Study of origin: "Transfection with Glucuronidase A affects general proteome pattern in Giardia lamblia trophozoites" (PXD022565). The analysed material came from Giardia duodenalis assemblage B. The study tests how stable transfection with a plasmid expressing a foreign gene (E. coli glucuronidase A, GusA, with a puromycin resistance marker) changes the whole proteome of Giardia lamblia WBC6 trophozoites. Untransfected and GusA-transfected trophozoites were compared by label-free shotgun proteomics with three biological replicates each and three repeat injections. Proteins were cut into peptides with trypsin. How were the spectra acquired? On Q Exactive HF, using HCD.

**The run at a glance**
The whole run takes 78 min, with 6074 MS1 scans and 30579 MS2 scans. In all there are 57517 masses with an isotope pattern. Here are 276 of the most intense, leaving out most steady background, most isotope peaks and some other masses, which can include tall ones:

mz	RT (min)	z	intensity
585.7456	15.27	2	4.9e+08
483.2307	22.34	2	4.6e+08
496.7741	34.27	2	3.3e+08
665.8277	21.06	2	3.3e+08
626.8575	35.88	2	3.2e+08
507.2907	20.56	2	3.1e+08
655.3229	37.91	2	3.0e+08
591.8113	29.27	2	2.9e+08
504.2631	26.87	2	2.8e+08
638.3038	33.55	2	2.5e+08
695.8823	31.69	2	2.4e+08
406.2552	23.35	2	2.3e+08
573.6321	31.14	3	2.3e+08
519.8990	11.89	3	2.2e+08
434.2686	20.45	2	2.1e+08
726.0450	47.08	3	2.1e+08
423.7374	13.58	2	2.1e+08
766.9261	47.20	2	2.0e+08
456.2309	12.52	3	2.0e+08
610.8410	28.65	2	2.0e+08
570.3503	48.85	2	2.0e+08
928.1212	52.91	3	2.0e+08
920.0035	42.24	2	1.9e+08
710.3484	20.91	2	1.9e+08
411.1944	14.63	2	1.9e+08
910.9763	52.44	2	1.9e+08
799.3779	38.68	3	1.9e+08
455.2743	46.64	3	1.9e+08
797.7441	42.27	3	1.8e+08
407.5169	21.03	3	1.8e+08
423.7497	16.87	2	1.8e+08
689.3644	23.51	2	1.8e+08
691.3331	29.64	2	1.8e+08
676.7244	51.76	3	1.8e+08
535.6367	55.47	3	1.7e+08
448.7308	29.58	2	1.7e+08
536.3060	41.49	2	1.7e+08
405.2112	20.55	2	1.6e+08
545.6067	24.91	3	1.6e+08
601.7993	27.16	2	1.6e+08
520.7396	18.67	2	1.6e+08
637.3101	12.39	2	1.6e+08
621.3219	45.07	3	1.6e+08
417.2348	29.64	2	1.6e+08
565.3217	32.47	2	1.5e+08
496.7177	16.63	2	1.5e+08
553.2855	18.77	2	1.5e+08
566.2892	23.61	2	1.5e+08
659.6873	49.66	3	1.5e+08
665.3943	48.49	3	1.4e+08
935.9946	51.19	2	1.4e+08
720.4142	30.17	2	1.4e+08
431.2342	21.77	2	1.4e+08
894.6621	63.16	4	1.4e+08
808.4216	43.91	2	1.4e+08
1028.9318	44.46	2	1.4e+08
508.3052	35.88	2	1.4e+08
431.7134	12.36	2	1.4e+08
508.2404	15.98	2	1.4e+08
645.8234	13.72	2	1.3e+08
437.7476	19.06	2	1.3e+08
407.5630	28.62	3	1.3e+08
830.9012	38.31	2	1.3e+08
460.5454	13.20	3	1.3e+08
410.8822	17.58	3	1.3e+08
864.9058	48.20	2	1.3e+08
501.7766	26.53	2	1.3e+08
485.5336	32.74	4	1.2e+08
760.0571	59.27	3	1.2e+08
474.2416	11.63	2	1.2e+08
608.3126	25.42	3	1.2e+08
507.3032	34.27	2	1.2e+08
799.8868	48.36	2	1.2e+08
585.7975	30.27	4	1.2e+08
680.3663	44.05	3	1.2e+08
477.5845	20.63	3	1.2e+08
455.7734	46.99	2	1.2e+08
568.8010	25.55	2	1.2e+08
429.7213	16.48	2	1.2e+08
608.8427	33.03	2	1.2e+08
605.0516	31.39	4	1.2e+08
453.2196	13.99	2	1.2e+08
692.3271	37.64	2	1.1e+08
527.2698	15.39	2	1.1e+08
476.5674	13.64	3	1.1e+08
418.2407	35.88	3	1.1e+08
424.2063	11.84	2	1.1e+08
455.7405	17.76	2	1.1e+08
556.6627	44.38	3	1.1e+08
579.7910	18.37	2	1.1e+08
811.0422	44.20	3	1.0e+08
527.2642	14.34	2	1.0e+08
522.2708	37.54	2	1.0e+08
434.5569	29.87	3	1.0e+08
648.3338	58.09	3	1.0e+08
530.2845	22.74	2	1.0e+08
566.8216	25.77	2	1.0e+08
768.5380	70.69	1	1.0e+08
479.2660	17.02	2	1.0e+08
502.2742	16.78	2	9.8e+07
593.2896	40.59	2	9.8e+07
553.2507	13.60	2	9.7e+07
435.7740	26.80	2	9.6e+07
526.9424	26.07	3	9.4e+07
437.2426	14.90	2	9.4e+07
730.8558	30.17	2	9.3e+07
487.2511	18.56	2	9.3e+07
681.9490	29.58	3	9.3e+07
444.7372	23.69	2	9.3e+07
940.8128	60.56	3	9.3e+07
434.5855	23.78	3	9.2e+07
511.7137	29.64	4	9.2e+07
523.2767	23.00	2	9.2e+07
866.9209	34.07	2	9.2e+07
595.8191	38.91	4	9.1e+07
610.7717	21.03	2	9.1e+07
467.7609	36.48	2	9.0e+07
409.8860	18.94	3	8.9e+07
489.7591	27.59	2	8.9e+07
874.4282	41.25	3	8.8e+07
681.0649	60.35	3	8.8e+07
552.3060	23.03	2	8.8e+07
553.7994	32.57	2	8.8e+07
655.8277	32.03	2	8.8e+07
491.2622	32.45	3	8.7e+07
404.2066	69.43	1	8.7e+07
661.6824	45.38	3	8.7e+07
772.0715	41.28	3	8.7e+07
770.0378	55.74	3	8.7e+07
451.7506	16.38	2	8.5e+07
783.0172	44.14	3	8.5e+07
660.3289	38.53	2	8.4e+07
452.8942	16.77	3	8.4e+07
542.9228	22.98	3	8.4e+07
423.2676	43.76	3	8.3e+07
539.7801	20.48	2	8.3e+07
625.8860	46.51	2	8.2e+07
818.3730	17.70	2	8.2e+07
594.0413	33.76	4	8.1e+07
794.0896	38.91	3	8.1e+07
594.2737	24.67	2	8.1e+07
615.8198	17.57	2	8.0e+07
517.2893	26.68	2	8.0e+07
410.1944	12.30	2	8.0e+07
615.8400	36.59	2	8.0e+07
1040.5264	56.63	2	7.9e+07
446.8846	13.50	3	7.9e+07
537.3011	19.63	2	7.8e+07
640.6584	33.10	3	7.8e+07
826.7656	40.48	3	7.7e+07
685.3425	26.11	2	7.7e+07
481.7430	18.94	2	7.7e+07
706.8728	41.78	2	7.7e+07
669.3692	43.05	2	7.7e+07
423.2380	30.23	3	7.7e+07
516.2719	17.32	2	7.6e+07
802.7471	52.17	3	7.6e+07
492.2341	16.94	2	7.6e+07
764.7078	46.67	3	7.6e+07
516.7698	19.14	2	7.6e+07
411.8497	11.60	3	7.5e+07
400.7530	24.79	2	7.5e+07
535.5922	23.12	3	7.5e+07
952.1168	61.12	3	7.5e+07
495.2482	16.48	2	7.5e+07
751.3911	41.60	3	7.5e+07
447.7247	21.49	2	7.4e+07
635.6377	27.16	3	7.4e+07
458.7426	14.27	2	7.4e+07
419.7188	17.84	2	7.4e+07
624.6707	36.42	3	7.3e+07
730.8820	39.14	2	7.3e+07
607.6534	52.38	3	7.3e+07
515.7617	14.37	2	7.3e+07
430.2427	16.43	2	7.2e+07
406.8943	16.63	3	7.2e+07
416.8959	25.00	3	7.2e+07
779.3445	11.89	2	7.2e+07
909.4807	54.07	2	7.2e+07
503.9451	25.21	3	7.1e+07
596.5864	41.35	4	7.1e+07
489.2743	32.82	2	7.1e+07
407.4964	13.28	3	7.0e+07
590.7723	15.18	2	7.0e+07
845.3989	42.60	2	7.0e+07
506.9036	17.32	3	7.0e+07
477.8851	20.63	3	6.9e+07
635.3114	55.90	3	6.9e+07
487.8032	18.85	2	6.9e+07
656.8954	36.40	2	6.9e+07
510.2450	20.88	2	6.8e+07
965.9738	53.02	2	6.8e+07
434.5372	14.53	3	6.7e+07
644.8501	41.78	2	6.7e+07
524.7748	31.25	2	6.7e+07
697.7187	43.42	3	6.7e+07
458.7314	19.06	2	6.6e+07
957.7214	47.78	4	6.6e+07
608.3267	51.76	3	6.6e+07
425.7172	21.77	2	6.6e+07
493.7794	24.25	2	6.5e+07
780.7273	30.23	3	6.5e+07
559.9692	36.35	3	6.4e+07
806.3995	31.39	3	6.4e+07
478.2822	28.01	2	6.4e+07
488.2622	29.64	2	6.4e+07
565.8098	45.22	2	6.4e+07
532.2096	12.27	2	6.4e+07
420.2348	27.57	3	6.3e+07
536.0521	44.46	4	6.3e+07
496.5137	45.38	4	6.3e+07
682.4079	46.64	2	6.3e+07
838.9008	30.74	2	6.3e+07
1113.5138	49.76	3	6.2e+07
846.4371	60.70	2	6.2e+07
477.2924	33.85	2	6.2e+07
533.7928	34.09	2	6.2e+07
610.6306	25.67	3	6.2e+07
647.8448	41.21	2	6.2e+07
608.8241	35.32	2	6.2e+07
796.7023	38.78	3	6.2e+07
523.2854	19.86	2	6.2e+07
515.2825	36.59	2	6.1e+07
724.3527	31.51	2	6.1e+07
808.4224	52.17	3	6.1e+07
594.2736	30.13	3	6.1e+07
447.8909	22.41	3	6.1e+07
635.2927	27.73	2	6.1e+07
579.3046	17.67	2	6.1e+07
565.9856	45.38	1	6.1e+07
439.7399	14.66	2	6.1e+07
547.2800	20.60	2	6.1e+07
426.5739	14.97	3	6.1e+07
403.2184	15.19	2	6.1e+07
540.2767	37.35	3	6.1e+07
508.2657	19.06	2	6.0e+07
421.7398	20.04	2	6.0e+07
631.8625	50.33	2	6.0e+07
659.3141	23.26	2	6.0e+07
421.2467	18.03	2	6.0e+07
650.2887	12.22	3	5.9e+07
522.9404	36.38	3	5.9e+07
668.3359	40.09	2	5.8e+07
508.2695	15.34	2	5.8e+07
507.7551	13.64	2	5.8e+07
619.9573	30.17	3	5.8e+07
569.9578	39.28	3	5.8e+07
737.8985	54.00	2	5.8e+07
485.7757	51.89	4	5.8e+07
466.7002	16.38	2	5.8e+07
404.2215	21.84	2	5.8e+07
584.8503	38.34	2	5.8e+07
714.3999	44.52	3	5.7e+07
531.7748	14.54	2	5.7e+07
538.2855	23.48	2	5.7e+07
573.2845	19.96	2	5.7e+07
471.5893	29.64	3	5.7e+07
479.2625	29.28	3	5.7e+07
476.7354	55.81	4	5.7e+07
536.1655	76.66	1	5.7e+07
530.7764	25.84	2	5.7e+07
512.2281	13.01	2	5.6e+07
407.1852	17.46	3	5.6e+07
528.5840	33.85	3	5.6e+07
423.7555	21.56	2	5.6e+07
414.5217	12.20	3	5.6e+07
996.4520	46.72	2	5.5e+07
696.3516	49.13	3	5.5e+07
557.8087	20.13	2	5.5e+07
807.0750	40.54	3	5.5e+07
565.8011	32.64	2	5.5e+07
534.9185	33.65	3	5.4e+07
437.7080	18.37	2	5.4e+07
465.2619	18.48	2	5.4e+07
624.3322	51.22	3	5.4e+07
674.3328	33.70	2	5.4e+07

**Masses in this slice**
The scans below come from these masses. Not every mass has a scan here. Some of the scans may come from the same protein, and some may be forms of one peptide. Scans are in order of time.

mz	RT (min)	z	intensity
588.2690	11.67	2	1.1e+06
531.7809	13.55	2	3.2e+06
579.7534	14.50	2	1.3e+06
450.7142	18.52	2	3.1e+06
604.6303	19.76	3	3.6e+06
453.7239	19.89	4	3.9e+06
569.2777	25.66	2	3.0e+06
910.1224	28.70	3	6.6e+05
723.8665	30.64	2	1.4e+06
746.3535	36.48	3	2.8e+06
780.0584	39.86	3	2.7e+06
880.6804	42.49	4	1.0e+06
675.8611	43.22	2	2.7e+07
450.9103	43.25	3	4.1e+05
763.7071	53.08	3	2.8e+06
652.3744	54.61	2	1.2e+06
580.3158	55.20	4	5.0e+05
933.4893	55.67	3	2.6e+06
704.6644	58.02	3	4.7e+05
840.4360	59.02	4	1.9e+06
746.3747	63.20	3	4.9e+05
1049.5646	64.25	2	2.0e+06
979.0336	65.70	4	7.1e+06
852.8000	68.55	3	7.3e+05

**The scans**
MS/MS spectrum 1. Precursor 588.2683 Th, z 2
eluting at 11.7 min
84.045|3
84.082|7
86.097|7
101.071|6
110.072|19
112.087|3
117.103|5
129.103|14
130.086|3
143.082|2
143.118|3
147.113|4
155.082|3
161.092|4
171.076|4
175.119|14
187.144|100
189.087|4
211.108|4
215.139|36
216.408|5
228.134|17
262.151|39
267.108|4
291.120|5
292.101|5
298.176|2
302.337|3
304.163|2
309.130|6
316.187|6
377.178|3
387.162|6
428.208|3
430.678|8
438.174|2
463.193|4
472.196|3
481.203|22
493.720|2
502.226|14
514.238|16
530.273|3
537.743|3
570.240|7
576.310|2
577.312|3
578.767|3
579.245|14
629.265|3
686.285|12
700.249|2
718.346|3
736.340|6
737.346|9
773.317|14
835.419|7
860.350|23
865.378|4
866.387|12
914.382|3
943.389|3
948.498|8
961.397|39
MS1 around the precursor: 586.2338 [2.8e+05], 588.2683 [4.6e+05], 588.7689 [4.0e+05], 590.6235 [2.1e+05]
Labelled peaks:
* 175.119 = y1 +R
* 262.151 = y2 +S
* 377.178 = y3 +D
* 514.238 = y4 +H
* 629.265 = y5 +D
* 686.285 = y6 +G
* 773.317 = y7 +S
* 387.162 = y7^2
* 860.350 = y8 +S
* 430.678 = y8^2
* 961.397 = y9 +T
* 481.203 = y9^2
* 537.743 = y10^2 +L
* 215.139 = b2 +TL
* 316.187 = b3 +T
* 914.382 = b9
* 943.389 = y9-18
* 472.196 = y9-18^2
* 298.176 = b3-18
* 187.144 = a2
* 161.092 = internal TS-28
* 171.076 = internal TS-18
* 189.087 = internal TS
* 86.097 = L/I immonium
* 110.072 = H immonium
* 112.087 = R-17 immonium
Match: TLTSSGDHDSR
Match probability: 99%
Probable co-eluting peptide: GNHEC(cam)SSINR [z=2] - b3 309.130, b4 438.174, y5 576.310, y6 736.340

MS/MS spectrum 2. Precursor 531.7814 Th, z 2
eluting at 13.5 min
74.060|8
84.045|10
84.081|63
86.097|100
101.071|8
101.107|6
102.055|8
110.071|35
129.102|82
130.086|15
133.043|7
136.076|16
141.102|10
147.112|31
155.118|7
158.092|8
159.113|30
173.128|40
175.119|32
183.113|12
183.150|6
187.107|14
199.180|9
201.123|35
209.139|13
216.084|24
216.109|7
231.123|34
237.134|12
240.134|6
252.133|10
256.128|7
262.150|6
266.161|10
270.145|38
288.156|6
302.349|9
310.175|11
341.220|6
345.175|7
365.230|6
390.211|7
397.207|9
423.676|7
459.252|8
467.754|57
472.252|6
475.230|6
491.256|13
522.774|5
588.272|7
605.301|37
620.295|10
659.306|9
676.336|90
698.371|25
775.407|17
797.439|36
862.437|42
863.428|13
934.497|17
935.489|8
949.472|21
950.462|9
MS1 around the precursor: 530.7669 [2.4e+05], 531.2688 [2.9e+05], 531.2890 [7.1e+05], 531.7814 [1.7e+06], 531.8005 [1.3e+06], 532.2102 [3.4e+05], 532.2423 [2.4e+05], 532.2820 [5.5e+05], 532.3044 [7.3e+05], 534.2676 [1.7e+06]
Labelled peaks:
* 175.119 = y1 +R
* 262.150 = y2 +S
* 390.211 = y3 +Q
* 491.256 = y4 +T
* 605.301 = y5 +N
* 676.336 = y6 +A
* 775.407 = y7 +V
* 862.437 = y8 +S
* 949.472 = y9 +S
* 201.123 = b2 +LS
* 288.156 = b3 +S
* 158.092 = y1-17
* 588.272 = y5-17
* 659.306 = y6-17
* 183.113 = b2-18
* 270.145 = b3-18
* 173.128 = a2
* 522.774 = precursor-18^2
* 159.113 = internal SV-28
* 187.107 = internal SV
* 345.175 = internal SSVA
* 74.060 = T immonium
* 84.045 = Q-17 immonium
* 86.097 = L/I immonium
* 101.071 = Q immonium
Match: LSSVANTQSR
Match probability: 99%
Probable co-eluting peptide: KHVSTLSYK [z=2] - y1 147.112, b2 266.161, y2 310.175, b3 365.230, y3 397.207, y6 698.371, y7 797.439, y8 934.497

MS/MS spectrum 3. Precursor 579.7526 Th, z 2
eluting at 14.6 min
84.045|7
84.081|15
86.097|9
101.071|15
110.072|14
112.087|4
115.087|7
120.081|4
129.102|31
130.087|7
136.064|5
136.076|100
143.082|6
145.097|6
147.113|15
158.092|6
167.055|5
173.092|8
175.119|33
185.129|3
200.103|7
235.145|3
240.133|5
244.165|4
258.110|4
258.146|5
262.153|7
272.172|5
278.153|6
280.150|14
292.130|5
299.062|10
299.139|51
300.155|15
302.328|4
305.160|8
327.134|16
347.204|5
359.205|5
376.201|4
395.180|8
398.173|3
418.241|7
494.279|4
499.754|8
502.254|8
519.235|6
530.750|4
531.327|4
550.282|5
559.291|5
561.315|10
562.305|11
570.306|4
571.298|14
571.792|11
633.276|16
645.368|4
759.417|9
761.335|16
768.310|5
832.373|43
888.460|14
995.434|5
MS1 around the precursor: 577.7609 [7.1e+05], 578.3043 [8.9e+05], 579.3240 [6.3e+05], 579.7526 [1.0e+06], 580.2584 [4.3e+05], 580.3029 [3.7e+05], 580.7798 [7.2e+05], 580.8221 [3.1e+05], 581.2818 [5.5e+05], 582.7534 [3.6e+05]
Labelled peaks:
* 175.119 = y1 +R
* 272.172 = y2 +P
* 359.205 = y3 +S
* 519.235 = y4 +C(cam)
* 633.276 = y5 +N
* 761.335 = y6 +Q
* 832.373 = y7 +A
* 995.434 = y8 +Y
* 327.134 = b2 +YY
* 398.173 = b3 +A
* 158.092 = y1-17
* 299.139 = a2
* 200.103 = internal AQ
* 84.045 = Q-17 immonium
* 101.071 = Q immonium
* 112.087 = R-17 immonium
* 136.076 = Y immonium
Match: YYAQNC(cam)SPR
Match probability: 99%

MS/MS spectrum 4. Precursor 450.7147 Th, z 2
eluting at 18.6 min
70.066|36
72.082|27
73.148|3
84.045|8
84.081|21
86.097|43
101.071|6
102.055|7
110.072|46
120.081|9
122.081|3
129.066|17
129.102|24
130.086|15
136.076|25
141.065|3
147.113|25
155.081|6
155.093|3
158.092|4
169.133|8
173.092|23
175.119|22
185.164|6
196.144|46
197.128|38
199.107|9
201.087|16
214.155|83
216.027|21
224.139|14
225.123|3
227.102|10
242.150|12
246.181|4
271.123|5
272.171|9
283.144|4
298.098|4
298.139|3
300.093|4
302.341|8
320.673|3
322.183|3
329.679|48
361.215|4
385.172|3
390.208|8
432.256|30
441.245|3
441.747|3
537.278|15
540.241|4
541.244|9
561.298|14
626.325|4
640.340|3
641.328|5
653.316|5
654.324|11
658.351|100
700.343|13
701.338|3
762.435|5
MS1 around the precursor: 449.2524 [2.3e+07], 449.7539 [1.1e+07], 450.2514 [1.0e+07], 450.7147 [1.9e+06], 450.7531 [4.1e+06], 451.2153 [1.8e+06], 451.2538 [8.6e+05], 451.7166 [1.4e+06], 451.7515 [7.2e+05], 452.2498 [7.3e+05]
Labelled peaks:
* 175.119 = y1 +R
* 390.208 = y3 +TN
* 537.278 = y4 +F
* 700.343 = y5 +Y
* 201.087 = b2 +AE
* 158.092 = y1-17
* 173.092 = a2
* 84.045 = E-18 immonium
* 102.055 = E immonium
* 120.081 = F immonium
* 136.076 = Y immonium
Match: AEYFTNR
Match probability: 90%

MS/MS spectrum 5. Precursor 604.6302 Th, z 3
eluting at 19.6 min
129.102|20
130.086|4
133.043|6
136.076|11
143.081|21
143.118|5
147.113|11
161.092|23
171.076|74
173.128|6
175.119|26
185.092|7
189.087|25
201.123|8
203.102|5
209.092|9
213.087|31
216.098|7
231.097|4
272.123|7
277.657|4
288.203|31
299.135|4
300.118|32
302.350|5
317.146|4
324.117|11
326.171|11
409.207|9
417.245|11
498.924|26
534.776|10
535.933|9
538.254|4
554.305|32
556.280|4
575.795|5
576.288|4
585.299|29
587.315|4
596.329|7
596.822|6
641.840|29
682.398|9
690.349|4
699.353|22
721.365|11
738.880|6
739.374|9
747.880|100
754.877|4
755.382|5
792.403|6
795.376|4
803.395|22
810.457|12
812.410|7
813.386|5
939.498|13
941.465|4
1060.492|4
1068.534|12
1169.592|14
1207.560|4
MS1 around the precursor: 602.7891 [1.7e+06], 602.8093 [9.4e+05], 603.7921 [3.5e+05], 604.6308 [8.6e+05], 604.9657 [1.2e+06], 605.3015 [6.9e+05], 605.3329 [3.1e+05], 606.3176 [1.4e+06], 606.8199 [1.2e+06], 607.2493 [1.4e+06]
Labelled peaks:
* 175.119 = y1 +R
* 288.203 = y2 +I
* 417.245 = y3 +E
* 554.305 = y4 +H
* 277.657 = y4^2
* 682.398 = y5 +K
* 810.457 = y6 +Q
* 939.498 = y7 +E
* 1068.534 = y8 +E
* 534.776 = y8^2
* 1169.592 = y9 +T
* 585.299 = y9^2
* 641.840 = y10^2 +L
* 699.353 = y11^2 +D
* 747.880 = y12^2 +P
* 498.924 = y12^3
* 189.087 = b2 +ST
* 576.288 = y9-18^2
* 690.349 = y11-18^2
* 738.880 = y12-18^2
* 739.374 = y12-17^2
* 803.395 = y13-18^2
* 171.076 = b2-18
* 300.118 = b3-18
* 161.092 = a2
* 185.092 = internal PD-28
* 203.102 = internal TE-28
* 213.087 = internal PD
* 231.097 = internal TE
* 326.171 = internal PDL
Match: STEPDLTEEQKHEIR
Match probability: 99%

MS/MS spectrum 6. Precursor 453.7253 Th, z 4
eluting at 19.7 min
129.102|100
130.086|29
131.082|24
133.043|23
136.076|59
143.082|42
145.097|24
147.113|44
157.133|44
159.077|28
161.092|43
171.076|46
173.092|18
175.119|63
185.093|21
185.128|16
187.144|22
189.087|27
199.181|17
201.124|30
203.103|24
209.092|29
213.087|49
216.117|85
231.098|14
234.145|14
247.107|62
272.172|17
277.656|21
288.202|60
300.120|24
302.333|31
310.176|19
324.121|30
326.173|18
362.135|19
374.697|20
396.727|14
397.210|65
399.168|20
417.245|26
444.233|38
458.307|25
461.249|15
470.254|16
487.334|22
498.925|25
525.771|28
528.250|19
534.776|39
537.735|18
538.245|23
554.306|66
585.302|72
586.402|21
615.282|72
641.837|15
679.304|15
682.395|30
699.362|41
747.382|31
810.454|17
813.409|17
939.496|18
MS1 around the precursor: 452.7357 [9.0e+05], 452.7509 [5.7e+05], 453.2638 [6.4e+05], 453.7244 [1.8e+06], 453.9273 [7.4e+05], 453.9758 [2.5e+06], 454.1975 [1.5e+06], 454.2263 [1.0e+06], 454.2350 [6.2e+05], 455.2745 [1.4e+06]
Same neutral mass as scan 5, at another charge and at about the same time. Recurring here: that scan's y5, y6, y7, y8^2, y9^2, y10^2, y11^2 and y12^3.
Labelled peaks:
* 175.119 = y1 +R
* 288.202 = y2 +I
* 417.245 = y3 +E
* 554.306 = y4 +H
* 277.656 = y4^2
* 682.395 = y5 +K
* 810.454 = y6 +Q
* 939.496 = y7 +E
* 470.254 = y7^2
* 534.776 = y8^2 +E
* 585.302 = y9^2 +T
* 641.837 = y10^2 +L
* 699.362 = y11^2 +D
* 498.925 = y12^3 +P
* 189.087 = b2 +ST
* 396.727 = y6-18^2
* 461.249 = y7-18^2
* 525.771 = y8-18^2
* 171.076 = b2-18
* 300.120 = b3-18
* 161.092 = a2
* 326.173 = internal PDL
Match: STEPDLTEEQKHEIR
Match probability: 99%

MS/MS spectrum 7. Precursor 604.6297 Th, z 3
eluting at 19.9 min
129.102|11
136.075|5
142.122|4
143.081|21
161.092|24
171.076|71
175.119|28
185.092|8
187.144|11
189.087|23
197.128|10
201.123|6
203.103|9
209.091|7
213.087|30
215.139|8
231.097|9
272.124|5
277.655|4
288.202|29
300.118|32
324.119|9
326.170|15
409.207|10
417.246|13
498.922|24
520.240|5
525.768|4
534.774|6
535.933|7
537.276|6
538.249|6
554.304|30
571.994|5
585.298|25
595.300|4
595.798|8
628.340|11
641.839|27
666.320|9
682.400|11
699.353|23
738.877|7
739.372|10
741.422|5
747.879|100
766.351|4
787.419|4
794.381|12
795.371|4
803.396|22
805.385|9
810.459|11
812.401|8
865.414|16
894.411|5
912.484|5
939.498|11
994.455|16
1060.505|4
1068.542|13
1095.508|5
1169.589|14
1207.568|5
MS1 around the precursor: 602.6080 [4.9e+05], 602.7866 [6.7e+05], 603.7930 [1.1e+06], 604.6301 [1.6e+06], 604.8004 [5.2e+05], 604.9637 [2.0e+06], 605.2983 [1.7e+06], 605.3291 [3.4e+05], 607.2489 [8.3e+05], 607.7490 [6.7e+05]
Same precursor as scan 5 and at about the same time. The peaks in common include scan 5's y8, y8^2, y9, y9^2, y10^2, y11^2, y12^2 and y12^3.
Labelled peaks:
* 175.119 = y1 +R
* 288.202 = y2 +I
* 417.246 = y3 +E
* 554.304 = y4 +H
* 277.655 = y4^2
* 682.400 = y5 +K
* 810.459 = y6 +Q
* 939.498 = y7 +E
* 1068.542 = y8 +E
* 534.774 = y8^2
* 1169.589 = y9 +T
* 585.298 = y9^2
* 641.839 = y10^2 +L
* 699.353 = y11^2 +D
* 747.879 = y12^2 +P
* 498.922 = y12^3
* 812.401 = y13^2 +E
* 189.087 = b2 +ST
* 537.276 = y4-17
* 525.768 = y8-18^2
* 738.877 = y12-18^2
* 739.372 = y12-17^2
* 803.396 = y13-18^2
* 171.076 = b2-18
* 300.118 = b3-18
* 161.092 = a2
* 185.092 = internal PD-28
* 203.103 = internal TE-28
* 213.087 = internal PD
* 231.097 = internal TE
* 326.170 = internal PDL
Match: STEPDLTEEQKHEIR
Match probability: 99%
Probable co-eluting peptide: LTEAQENTFR [z=2] - b2 215.139, y5 666.320, y6 794.381, y7 865.414, y8 994.455, y9 1095.508

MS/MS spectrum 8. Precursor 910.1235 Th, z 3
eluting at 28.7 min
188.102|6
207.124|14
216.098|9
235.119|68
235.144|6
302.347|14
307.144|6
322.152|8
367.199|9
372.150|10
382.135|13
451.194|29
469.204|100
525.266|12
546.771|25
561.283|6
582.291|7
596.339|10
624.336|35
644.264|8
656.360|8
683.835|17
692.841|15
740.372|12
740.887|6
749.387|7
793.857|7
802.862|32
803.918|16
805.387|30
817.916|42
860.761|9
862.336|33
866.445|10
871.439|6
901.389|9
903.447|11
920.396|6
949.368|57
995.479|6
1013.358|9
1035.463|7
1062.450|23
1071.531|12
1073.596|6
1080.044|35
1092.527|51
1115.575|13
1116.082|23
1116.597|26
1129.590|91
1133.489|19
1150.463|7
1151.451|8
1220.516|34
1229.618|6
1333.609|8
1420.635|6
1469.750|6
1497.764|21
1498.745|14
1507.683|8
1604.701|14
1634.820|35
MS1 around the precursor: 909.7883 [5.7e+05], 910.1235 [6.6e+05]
Labelled peaks: -
Match: not identified
Several fragments fit a peptide of similar m/z: HREVTGSALSTSASLHPPTASAVPHSE [z=3] - y3 372.150, y4 469.204, y10 995.479, y11 1092.527, b15 1497.764, b16 1634.820

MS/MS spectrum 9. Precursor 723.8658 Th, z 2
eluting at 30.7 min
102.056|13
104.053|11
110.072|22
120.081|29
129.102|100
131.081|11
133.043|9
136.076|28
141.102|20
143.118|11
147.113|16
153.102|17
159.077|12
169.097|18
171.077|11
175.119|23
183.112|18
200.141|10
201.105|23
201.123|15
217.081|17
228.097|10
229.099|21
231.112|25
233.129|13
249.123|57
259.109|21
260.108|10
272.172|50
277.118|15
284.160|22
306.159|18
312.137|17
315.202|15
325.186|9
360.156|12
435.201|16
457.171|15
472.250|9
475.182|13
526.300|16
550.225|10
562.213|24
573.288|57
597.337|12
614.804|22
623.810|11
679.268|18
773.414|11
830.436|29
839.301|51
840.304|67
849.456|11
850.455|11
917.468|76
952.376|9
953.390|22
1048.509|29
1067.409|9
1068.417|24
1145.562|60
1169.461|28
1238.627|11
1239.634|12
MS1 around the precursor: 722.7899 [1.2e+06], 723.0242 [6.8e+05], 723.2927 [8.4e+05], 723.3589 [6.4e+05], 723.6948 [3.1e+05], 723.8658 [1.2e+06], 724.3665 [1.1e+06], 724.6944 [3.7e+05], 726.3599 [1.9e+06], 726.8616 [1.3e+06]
Labelled peaks:
* 175.119 = y1 +R
* 272.172 = y2 +P
* 472.250 = y4 +AE
* 773.414 = y7 +SLT
* 830.436 = y8 +G
* 917.468 = y9 +S
* 1048.509 = y10 +M
* 1145.562 = y11 +P
* 623.810 = y12^2 +T
* 201.123 = b2 +IS
* 614.804 = y12-18^2
* 183.112 = b2-18
* 284.160 = b3-18
* 102.056 = E immonium
* 104.053 = M immonium
Match: ISTPMSGSLTAEPR
Match probability: 99%
Probable co-eluting peptide: EFTDIC(cam)EDEMR [z=2] - b2 277.118, y2 306.159, y3 435.201, y4 550.225, y5 679.268, y6 839.301, y8 1067.409

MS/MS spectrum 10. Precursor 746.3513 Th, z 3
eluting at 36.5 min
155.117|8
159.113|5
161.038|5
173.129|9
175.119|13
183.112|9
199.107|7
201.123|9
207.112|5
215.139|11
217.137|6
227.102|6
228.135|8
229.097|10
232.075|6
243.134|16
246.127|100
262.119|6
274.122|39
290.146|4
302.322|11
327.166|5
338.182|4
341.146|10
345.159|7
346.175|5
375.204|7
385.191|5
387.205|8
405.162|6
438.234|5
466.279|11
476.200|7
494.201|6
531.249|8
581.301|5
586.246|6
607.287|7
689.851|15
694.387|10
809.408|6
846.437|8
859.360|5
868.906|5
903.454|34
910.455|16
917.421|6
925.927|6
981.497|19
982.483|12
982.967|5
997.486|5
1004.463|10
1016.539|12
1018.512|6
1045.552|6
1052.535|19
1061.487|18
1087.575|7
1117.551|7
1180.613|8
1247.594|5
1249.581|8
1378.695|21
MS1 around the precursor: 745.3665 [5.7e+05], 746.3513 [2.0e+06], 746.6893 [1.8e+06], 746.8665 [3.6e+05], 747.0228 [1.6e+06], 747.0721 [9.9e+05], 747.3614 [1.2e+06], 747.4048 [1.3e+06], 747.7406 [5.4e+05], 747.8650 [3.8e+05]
Labelled peaks:
* 175.119 = y1 +R
* 338.182 = y2 +Y
* 466.279 = y3 +K
* 581.301 = y4 +D
* 694.387 = y5 +L
* 809.408 = y6 +D
* 910.455 = y7 +T
* 981.497 = y8 +A
* 1052.535 = y9 +A
* 1378.695 = y12 +PTQ
* 689.851 = y12^2
* 868.906 = y15^2 +NED
* 925.927 = y16^2 +N
* 274.122 = b2 +C(cam)I
* 387.205 = b3 +I
* 859.360 = b7
* 917.421 = y16-17^2
* 246.127 = a2
* 199.107 = internal PT
* 228.135 = internal IN
* 327.166 = internal PTQ
Match: C(cam)IINNEDPTQAATDLDKYR
Match probability: 90%

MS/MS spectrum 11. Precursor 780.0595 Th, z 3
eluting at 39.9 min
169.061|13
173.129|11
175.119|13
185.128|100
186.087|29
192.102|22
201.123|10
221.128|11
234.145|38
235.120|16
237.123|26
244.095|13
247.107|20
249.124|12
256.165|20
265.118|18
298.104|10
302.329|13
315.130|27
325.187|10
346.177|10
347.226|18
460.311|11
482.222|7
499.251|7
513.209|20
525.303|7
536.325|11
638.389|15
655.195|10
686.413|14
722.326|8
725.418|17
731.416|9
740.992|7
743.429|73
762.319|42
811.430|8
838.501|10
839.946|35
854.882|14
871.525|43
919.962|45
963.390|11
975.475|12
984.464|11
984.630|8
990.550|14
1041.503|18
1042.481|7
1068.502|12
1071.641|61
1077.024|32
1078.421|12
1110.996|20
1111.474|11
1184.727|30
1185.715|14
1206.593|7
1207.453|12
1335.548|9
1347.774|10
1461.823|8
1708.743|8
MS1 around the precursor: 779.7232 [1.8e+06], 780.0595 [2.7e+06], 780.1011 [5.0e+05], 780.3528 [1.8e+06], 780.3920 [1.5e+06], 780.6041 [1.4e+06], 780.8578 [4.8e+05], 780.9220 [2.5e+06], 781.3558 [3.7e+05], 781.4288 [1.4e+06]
Labelled peaks:
* 234.145 = y2 +SK
* 347.226 = y3 +L
* 460.311 = y4 +L
* 686.413 = y6 +PE
* 743.429 = y7 +G
* 871.525 = y8 +K
* 1071.641 = y10 +SI
* 536.325 = y10^2
* 1184.727 = y11 +I
* 1347.774 = y12 +Y
* 1461.823 = y13 +N
* 731.416 = y13^2
* 811.430 = y14^2 +C(cam)
* 839.946 = y15^2 +G
* 919.962 = y16^2 +C(cam)
* 1041.503 = y18^2 +NE
* 1077.024 = y19^2 +A
* 185.128 = b2 +AI
* 256.165 = b3 +A
* 499.251 = b5 +NE
* 725.418 = y7-18
* 975.475 = y17-18^2
* 1068.502 = y19-17^2
* 482.222 = b5-17
* 1335.548 = b12-18
* 173.129 = internal IS-28
* 186.087 = internal AN
* 201.123 = internal IS
* 244.095 = internal NE
* 315.130 = internal ANE
Match: AIANEC(cam)GC(cam)NYISIKGPELLSK at M+1
Match probability: 99%

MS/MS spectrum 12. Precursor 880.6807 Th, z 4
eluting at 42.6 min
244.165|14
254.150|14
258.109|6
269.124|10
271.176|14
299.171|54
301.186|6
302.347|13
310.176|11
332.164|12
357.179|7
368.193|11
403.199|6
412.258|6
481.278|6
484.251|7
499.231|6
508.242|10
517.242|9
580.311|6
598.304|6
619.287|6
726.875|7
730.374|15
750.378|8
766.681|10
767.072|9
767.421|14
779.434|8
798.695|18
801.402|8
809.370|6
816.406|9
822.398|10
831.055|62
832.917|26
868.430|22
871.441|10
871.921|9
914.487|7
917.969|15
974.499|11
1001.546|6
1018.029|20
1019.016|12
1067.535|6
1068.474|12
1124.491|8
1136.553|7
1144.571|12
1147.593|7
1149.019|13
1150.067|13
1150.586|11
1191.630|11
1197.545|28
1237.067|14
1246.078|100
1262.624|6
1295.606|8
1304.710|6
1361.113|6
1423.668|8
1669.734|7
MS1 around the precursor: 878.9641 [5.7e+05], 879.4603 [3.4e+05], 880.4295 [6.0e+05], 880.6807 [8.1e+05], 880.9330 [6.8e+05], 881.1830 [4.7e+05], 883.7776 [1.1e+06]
Labelled peaks: -
Match: none found

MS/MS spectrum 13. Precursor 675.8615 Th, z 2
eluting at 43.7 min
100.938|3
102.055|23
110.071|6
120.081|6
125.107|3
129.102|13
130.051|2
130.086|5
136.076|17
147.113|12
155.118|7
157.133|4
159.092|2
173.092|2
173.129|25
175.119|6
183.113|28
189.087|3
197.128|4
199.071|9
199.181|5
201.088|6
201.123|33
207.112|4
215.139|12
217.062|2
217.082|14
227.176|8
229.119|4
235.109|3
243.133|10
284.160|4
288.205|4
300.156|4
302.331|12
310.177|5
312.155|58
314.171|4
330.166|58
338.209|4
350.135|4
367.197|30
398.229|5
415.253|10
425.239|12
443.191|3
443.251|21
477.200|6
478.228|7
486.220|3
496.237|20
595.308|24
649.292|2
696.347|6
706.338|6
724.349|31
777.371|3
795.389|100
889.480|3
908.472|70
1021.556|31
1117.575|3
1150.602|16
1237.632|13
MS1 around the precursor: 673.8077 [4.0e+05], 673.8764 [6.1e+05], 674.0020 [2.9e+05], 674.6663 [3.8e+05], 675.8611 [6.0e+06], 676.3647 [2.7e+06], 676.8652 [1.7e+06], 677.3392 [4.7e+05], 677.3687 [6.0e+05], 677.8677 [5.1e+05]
Labelled peaks:
* 147.113 = y1 +K
* 310.177 = y2 +Y
* 367.197 = y3 +G
* 496.237 = y4 +E
* 595.308 = y5 +V
* 724.349 = y6 +E
* 795.389 = y7 +A
* 908.472 = y8 +L
* 1021.556 = y9 +L
* 1150.602 = y10 +E
* 1237.632 = y11 +S
* 201.123 = b2 +LS
* 330.166 = b3 +E
* 443.251 = b4 +L
* 129.102 = y1-18
* 130.086 = y1-17
* 478.228 = y4-18
* 706.338 = y6-18
* 777.371 = y7-18
* 183.113 = b2-18
* 312.155 = b3-18
* 425.239 = b4-18
* 173.129 = a2
* 415.253 = a4
* 173.092 = internal AE-28
* 189.087 = internal SE-28
* 199.071 = internal SE-18
* 199.181 = internal LL-28
* 201.088 = internal AE
* 215.139 = internal EL-28
* 217.082 = internal SE
* 227.176 = internal LL
* 229.119 = internal EV
* 243.133 = internal EL
* 300.156 = internal AEV
* 314.171 = internal LAE
* 350.135 = internal EGY
* 102.055 = E immonium
* 136.076 = Y immonium
Match: LSELLAEVEGYK
Match probability: 99%

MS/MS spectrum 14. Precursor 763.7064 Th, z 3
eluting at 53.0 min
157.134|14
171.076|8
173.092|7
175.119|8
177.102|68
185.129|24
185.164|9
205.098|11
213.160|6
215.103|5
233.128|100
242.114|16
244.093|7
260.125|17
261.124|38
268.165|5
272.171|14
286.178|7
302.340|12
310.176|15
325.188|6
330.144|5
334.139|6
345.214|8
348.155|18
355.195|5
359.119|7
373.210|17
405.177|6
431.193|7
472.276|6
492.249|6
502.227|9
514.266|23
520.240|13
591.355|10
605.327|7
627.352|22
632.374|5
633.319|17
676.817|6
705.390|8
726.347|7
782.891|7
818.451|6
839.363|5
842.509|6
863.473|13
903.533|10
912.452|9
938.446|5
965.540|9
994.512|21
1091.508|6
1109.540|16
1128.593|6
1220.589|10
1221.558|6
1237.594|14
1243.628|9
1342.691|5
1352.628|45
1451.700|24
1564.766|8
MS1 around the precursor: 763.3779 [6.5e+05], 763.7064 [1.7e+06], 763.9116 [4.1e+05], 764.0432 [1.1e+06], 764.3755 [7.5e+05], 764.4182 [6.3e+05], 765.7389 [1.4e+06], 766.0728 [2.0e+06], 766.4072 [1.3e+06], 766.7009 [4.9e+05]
Labelled peaks:
* 310.176 = y2 +YK
* 514.266 = y4 +GF
* 627.352 = y5 +L
* 863.473 = y7 +VH
* 994.512 = y8 +M
* 1109.540 = y9 +D
* 1237.594 = y10 +Q
* 1352.628 = y11 +D
* 676.817 = y11^2
* 1451.700 = y12 +V
* 726.347 = y12^2
* 1564.766 = y13 +L
* 782.891 = y13^2
* 912.452 = y16^2 +STA
* 205.098 = b2 +GF
* 1220.589 = y10-17
* 177.102 = a2
* 242.114 = internal STA-18
* 260.125 = internal STA
* 268.165 = internal TAL-18
* 286.178 = internal TAL
* 330.144 = internal PYS-18
* 348.155 = internal PYS
* 359.119 = internal DQD
* 373.210 = internal STAL
* 520.240 = internal PYSTA
* 633.319 = internal PYSTAL
Match: GFPYSTALVDQDMVHLGFYK at M+1
Match probability: 99%

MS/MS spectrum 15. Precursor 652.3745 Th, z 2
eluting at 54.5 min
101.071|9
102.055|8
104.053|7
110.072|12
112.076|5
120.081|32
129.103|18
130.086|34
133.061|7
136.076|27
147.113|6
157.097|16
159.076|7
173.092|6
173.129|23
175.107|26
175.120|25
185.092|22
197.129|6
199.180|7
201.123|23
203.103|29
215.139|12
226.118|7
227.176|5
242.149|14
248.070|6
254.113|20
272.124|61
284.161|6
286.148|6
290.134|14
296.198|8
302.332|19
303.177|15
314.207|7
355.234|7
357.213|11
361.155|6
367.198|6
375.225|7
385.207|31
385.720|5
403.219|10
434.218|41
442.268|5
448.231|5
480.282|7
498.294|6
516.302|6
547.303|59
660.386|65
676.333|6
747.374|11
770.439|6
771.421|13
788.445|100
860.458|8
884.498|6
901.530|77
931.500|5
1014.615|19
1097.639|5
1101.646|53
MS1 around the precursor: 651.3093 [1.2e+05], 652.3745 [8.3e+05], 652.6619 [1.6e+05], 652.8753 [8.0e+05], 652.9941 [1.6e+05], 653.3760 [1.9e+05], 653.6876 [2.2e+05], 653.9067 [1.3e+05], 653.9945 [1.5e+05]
Labelled peaks:
* 175.120 = y1 +R
* 303.177 = y2 +Q
* 434.218 = y3 +M
* 547.303 = y4 +I
* 660.386 = y5 +I
* 788.445 = y6 +Q
* 901.530 = y7 +L
* 1014.615 = y8 +L
* 1101.646 = y9 +S
* 203.103 = b2 +TT
* 290.134 = b3 +S
* 403.219 = b4 +L
* 516.302 = b5 +L
* 286.148 = y2-17
* 771.421 = y6-17
* 884.498 = y7-17
* 185.092 = b2-18
* 272.124 = b3-18
* 385.207 = b4-18
* 498.294 = b5-18
* 175.107 = a2
* 375.225 = a4
* 173.129 = internal SL-28
* 199.180 = internal LL-28
* 201.123 = internal SL
* 227.176 = internal LL
* 242.149 = internal LQ
* 296.198 = internal SLL-18
* 314.207 = internal SLL
* 355.234 = internal LLQ
* 442.268 = internal SLLQ
* 101.071 = Q immonium
* 104.053 = M immonium
Match: TTSLLQIIMQR
Match probability: 99%

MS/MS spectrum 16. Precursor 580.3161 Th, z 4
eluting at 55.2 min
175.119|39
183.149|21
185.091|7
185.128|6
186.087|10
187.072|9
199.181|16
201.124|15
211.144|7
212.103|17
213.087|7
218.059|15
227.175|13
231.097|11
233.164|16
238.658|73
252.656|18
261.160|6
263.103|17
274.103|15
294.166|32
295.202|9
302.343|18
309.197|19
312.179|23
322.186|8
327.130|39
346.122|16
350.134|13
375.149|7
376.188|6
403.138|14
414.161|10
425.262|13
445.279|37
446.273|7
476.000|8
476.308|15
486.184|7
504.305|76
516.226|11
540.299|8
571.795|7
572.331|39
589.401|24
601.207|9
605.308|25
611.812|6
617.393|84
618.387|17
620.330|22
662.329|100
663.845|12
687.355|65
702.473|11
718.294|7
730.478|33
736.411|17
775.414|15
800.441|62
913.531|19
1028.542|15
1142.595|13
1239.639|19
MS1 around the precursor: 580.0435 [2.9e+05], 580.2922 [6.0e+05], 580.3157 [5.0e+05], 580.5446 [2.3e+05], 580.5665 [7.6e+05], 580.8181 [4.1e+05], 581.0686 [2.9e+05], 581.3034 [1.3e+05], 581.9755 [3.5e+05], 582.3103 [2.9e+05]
Labelled peaks:
* 175.119 = y1 +R
* 312.179 = y2 +H
* 425.262 = y3 +L
* 572.331 = y4 +F
* 687.355 = y5 +D
* 800.441 = y6 +L
* 913.531 = y7 +L
* 1028.542 = y8 +D
* 1142.595 = y9 +N
* 571.795 = y9^2
* 1239.639 = y10 +P
* 620.330 = y10^2
* 663.845 = y11^2 +S
* 294.166 = b2 +RH
* 504.305 = b4 +PI
* 252.656 = b4^2
* 617.393 = b5 +I
* 309.197 = b5^2
* 730.478 = b6 +I
* 540.299 = b9^2 +FDS
* 611.812 = y10-17^2
* 476.308 = a4
* 702.473 = a6
* 183.149 = internal PI-28
* 185.091 = internal SP
* 199.181 = internal II-28
* 211.144 = internal PI
* 212.103 = internal PN
* 227.175 = internal II
* 233.164 = internal IF-28
* 261.160 = internal IF
* 263.103 = internal FD
* 327.130 = internal PND
* 350.134 = internal FDS
* 376.188 = internal IFD
* 414.161 = internal DSPN
Match: RHPIIIFDSPNDLLDFLHR
Match probability: 99%

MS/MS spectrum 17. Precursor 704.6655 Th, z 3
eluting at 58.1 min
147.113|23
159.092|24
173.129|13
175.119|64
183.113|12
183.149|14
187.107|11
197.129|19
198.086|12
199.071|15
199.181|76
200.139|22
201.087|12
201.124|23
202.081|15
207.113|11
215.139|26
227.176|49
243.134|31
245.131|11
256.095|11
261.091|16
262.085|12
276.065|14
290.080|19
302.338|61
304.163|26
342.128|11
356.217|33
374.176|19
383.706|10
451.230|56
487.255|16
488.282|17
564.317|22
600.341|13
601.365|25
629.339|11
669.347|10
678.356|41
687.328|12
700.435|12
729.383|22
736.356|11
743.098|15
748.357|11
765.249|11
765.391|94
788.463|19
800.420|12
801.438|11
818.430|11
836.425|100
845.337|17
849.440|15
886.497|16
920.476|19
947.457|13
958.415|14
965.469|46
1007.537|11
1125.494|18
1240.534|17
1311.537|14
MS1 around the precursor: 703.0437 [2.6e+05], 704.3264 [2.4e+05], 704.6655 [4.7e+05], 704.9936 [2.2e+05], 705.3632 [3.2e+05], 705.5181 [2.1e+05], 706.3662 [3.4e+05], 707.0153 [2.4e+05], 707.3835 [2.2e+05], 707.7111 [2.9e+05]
Labelled peaks:
* 175.119 = y1 +R
* 304.163 = y2 +E
* 451.230 = y3 +F
* 564.317 = y4 +L
* 678.356 = y5 +N
* 765.391 = y6 +S
* 836.425 = y7 +A
* 965.469 = y8 +E
* 1125.494 = y9 +C(cam)
* 1240.534 = y10 +D
* 227.176 = b2 +IL
* 356.217 = b3 +E
* 487.255 = b4 +M
* 600.341 = b5 +L
* 729.383 = b6 +E
* 800.420 = b7 +A
* 748.357 = y6-17
* 818.430 = y7-18
* 947.457 = y8-18
* 199.181 = a2
* 201.087 = internal EA
* 202.081 = internal SN
* 215.139 = internal LE-28
* 243.134 = internal LE
* 245.131 = internal ML
* 261.091 = internal EM
* 262.085 = internal C(cam)E-28
* 276.065 = internal DC(cam)
* 290.080 = internal C(cam)E
* 374.176 = internal LEM
Match: ILEMLEAADC(cam)EASNLFER at M+1
Match probability: 99%

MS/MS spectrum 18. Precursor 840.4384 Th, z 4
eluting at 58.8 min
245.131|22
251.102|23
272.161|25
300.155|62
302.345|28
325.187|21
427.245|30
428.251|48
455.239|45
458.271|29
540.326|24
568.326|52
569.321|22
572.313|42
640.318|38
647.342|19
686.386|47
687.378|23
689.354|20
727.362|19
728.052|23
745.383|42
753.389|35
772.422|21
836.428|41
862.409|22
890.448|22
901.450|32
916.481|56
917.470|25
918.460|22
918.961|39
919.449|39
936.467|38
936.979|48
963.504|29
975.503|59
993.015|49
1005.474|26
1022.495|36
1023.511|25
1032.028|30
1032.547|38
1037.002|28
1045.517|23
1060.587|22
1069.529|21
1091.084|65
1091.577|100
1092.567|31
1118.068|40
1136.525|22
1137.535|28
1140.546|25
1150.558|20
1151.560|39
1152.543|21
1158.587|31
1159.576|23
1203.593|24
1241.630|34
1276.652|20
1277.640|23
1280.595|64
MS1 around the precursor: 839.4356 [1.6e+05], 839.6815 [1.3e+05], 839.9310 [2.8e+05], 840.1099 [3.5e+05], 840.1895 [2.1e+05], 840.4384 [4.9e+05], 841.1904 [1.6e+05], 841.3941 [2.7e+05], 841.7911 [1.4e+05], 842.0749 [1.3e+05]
Labelled peaks: -
Match: no reliable match

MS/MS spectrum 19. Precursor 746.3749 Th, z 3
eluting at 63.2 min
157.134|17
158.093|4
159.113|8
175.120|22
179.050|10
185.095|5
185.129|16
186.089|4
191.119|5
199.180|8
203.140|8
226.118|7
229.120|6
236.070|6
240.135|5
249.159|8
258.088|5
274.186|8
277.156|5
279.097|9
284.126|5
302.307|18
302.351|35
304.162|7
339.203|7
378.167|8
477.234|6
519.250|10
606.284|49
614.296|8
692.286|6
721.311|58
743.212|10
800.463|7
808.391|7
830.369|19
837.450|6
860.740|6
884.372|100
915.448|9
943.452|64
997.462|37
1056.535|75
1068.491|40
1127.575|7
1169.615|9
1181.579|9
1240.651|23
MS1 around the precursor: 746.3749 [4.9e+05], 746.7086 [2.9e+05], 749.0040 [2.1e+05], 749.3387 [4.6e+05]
Labelled peaks:
* 175.120 = y1 +R
* 304.162 = y2 +E
* 519.250 = y4 +SQ
* 606.284 = y5 +S
* 721.311 = y6 +D
* 884.372 = y7 +Y
* 997.462 = y8 +I
* 1068.491 = y9 +A
* 1181.579 = y10 +I
* 229.120 = b2 +LD
* 614.296 = b5 +THF
* 830.369 = b7 +TD
* 943.452 = b8 +I
* 1056.535 = b9 +I
* 1169.615 = b10 +I
* 1240.651 = b11 +A
* 158.093 = y1-17
* 157.134 = internal IA-28
* 185.129 = internal IA
* 249.159 = internal IY-28
* 277.156 = internal IY
* 279.097 = internal YD
* 477.234 = internal FTDI
Match: LDTHFTDIIIAIYDSSQER
Match probability: 99%

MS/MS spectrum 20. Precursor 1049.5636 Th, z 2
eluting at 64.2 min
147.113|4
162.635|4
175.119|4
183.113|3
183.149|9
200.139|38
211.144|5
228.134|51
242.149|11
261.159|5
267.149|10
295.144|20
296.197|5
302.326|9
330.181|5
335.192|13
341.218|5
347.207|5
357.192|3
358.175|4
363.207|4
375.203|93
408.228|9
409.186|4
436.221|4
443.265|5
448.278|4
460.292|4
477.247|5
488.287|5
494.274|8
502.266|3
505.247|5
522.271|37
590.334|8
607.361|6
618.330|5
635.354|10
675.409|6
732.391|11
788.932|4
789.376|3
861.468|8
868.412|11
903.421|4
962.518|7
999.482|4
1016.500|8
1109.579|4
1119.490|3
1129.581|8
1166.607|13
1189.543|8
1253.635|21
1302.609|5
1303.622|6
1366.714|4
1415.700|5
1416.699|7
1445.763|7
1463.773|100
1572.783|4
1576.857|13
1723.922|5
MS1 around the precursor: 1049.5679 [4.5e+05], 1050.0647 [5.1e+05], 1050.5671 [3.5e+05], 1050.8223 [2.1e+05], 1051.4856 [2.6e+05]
Labelled peaks:
* 147.113 = y1 +K
* 335.192 = y3 +ST
* 448.278 = y4 +I
* 675.409 = y6 +NL
* 861.468 = y8 +GE
* 962.518 = y9 +T
* 1109.579 = y10 +F
* 1166.607 = y11 +G
* 1253.635 = y12 +S
* 1366.714 = y13 +I
* 1463.773 = y14 +P
* 732.391 = y14^2
* 1576.857 = y15 +L
* 788.932 = y15^2
* 1723.922 = y16 +F
* 228.134 = b2 +NI
* 375.203 = b3 +F
* 522.271 = b4 +F
* 635.354 = b5 +L
* 1445.763 = y14-18
* 357.192 = b3-18
* 358.175 = b3-17
* 505.247 = b4-17
* 618.330 = b5-17
* 200.139 = a2
* 347.207 = a3
* 494.274 = a4
* 607.361 = a5
* 183.149 = internal LP-28
* 211.144 = internal LP
* 261.159 = internal IF
* 267.149 = internal FF-28
* 295.144 = internal FF
* 341.218 = internal NLI
* 408.228 = internal IFF
* 502.266 = internal PISGF
Match: NIFFLPISGFTGENLISTK
Match probability: 99%

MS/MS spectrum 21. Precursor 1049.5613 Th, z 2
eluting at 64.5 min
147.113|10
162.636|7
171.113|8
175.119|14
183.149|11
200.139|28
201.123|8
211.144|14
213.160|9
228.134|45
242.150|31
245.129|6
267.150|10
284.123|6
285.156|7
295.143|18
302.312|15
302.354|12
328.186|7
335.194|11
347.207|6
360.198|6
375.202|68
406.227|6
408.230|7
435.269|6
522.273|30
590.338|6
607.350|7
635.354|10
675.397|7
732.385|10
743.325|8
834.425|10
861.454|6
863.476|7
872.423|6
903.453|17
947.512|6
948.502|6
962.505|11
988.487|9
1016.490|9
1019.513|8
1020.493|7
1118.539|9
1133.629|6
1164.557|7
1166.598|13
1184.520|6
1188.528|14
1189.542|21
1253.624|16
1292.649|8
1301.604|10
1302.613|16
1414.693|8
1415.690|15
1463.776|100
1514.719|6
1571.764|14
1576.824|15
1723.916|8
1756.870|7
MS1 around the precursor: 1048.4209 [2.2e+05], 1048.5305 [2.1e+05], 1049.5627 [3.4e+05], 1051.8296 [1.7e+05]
Same precursor as scan 20 and at about the same time. The peaks in common include scan 20's y6, y8, y9, y11, y12, y14, y14^2 and y16.
Labelled peaks:
* 147.113 = y1 +K
* 335.194 = y3 +ST
* 675.397 = y6 +NLI
* 861.454 = y8 +GE
* 962.505 = y9 +T
* 1166.598 = y11 +GF
* 1253.624 = y12 +S
* 1463.776 = y14 +PI
* 732.385 = y14^2
* 1723.916 = y16 +FL
* 228.134 = b2 +NI
* 375.202 = b3 +F
* 522.273 = b4 +F
* 635.354 = b5 +L
* 200.139 = a2
* 347.207 = a3
* 183.149 = internal LP-28
* 201.123 = internal IS
* 211.144 = internal LP
* 267.150 = internal FF-28
* 295.143 = internal FF
Match: NIFFLPISGFTGENLISTK
Match probability: 99%

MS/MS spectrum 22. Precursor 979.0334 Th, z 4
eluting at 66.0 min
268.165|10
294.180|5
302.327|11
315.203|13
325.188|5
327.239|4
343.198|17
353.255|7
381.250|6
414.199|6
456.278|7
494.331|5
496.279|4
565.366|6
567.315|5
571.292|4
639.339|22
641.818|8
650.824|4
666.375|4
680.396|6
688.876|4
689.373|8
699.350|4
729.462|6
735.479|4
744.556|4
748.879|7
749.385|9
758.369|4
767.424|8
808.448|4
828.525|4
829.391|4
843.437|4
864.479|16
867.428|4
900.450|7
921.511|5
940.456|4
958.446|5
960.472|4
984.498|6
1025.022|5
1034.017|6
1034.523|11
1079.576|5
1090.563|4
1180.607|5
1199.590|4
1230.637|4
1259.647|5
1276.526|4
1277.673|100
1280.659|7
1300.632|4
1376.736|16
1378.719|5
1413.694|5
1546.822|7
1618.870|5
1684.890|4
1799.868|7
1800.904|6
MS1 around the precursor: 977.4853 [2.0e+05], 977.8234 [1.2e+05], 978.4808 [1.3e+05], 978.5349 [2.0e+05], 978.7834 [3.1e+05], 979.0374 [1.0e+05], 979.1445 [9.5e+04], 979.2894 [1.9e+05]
Labelled peaks: -
Match: unknown

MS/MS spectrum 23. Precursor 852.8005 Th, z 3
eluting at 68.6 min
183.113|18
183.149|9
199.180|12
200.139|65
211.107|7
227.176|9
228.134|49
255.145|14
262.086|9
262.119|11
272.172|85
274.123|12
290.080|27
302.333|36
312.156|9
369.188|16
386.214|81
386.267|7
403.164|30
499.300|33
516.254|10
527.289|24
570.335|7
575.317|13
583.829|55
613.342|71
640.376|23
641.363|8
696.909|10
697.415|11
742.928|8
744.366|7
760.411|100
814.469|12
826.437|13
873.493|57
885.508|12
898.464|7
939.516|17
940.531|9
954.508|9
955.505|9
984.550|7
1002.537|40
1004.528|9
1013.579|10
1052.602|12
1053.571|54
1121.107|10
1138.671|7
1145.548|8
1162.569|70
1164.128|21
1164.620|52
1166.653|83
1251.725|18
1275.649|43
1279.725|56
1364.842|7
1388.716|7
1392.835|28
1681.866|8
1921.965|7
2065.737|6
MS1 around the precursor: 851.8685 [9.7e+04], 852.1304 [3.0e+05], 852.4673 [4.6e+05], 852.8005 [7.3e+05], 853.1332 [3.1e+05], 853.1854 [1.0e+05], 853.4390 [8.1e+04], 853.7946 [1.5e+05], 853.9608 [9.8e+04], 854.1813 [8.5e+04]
Labelled peaks:
* 272.172 = y2 +PR
* 386.214 = y3 +N
* 499.300 = y4 +I
* 613.342 = y5 +N
* 760.411 = y6 +F
* 873.493 = y7 +L
* 1002.537 = y8 +E
* 1162.569 = y9 +C(cam)
* 1275.649 = y10 +L
* 1388.716 = y11 +I
* 1164.128 = y20^2
* 228.134 = b2 +NL
* 744.366 = b7
* 954.508 = b9 +PI
* 1053.571 = b10 +V
* 527.289 = b10^2
* 1166.653 = b11 +L
* 583.829 = b11^2
* 1279.725 = b12 +I
* 640.376 = b12^2
* 1392.835 = b13 +L
* 696.909 = b13^2
* 255.145 = y2-17
* 369.188 = y3-17
* 1145.548 = y9-17
* 211.107 = b2-17
* 575.317 = b11-17^2
* 200.139 = a2
* 199.180 = internal LI-28
* 227.176 = internal LI
* 262.086 = internal C(cam)E-28
* 262.119 = internal FN
* 274.123 = internal LC(cam)
* 290.080 = internal C(cam)E
* 403.164 = internal LC(cam)E
* 697.415 = b13^2+i
* 955.505 = b9+i
Match: NLSSGERPIVLILC(cam)ELFNINPR at M+2
Match probability: 99%

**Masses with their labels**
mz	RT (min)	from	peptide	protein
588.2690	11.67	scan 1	TLTSSGDHDSR	-
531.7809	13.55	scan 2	LSSVANTQSR	Uncharacterized protein (A0A132NUC2)
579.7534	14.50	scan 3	YYAQNC(cam)SPR	-
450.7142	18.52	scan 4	AEYFTNR	-
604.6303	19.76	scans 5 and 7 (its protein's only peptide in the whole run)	STEPDLTEEQKHEIR	Centrin/ calcium-binding family protein (A0A132NQX0) (rests on one peptide)
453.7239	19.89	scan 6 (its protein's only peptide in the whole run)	STEPDLTEEQKHEIR	Centrin/ calcium-binding family protein (A0A132NQX0) (rests on one peptide)
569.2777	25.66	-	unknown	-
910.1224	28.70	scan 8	unknown	-
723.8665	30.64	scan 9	ISTPMSGSLTAEPR	-
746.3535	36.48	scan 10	C(cam)IINNEDPTQAATDLDKYR	-
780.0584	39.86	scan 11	AIANEC(cam)GC(cam)NYISIKGPELLSK at M+1	-
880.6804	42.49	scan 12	unknown	-
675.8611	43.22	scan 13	LSELLAEVEGYK	-
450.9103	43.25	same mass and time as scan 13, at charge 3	LSELLAEVEGYK	-
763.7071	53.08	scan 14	GFPYSTALVDQDMVHLGFYK at M+1	-
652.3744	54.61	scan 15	TTSLLQIIMQR	Uncharacterized protein (A0A132NUC2)
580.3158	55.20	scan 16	RHPIIIFDSPNDLLDFLHR	-
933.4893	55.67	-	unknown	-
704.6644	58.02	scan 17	ILEMLEAADC(cam)EASNLFER at M+1	Uncharacterized protein (A0A132NUC2)
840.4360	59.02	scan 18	unknown	-
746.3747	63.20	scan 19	LDTHFTDIIIAIYDSSQER	-
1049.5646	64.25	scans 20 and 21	NIFFLPISGFTGENLISTK	-
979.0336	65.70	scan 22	unknown	-
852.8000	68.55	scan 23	NLSSGERPIVLILC(cam)ELFNINPR at M+2	-

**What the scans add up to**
- Scans 2, 15 and 17: 3 peptides of Uncharacterized protein (QR46_2356, A0A132NUC2). These scans cover residues 84-93, 151-168 and 290-300 of its 320 residues.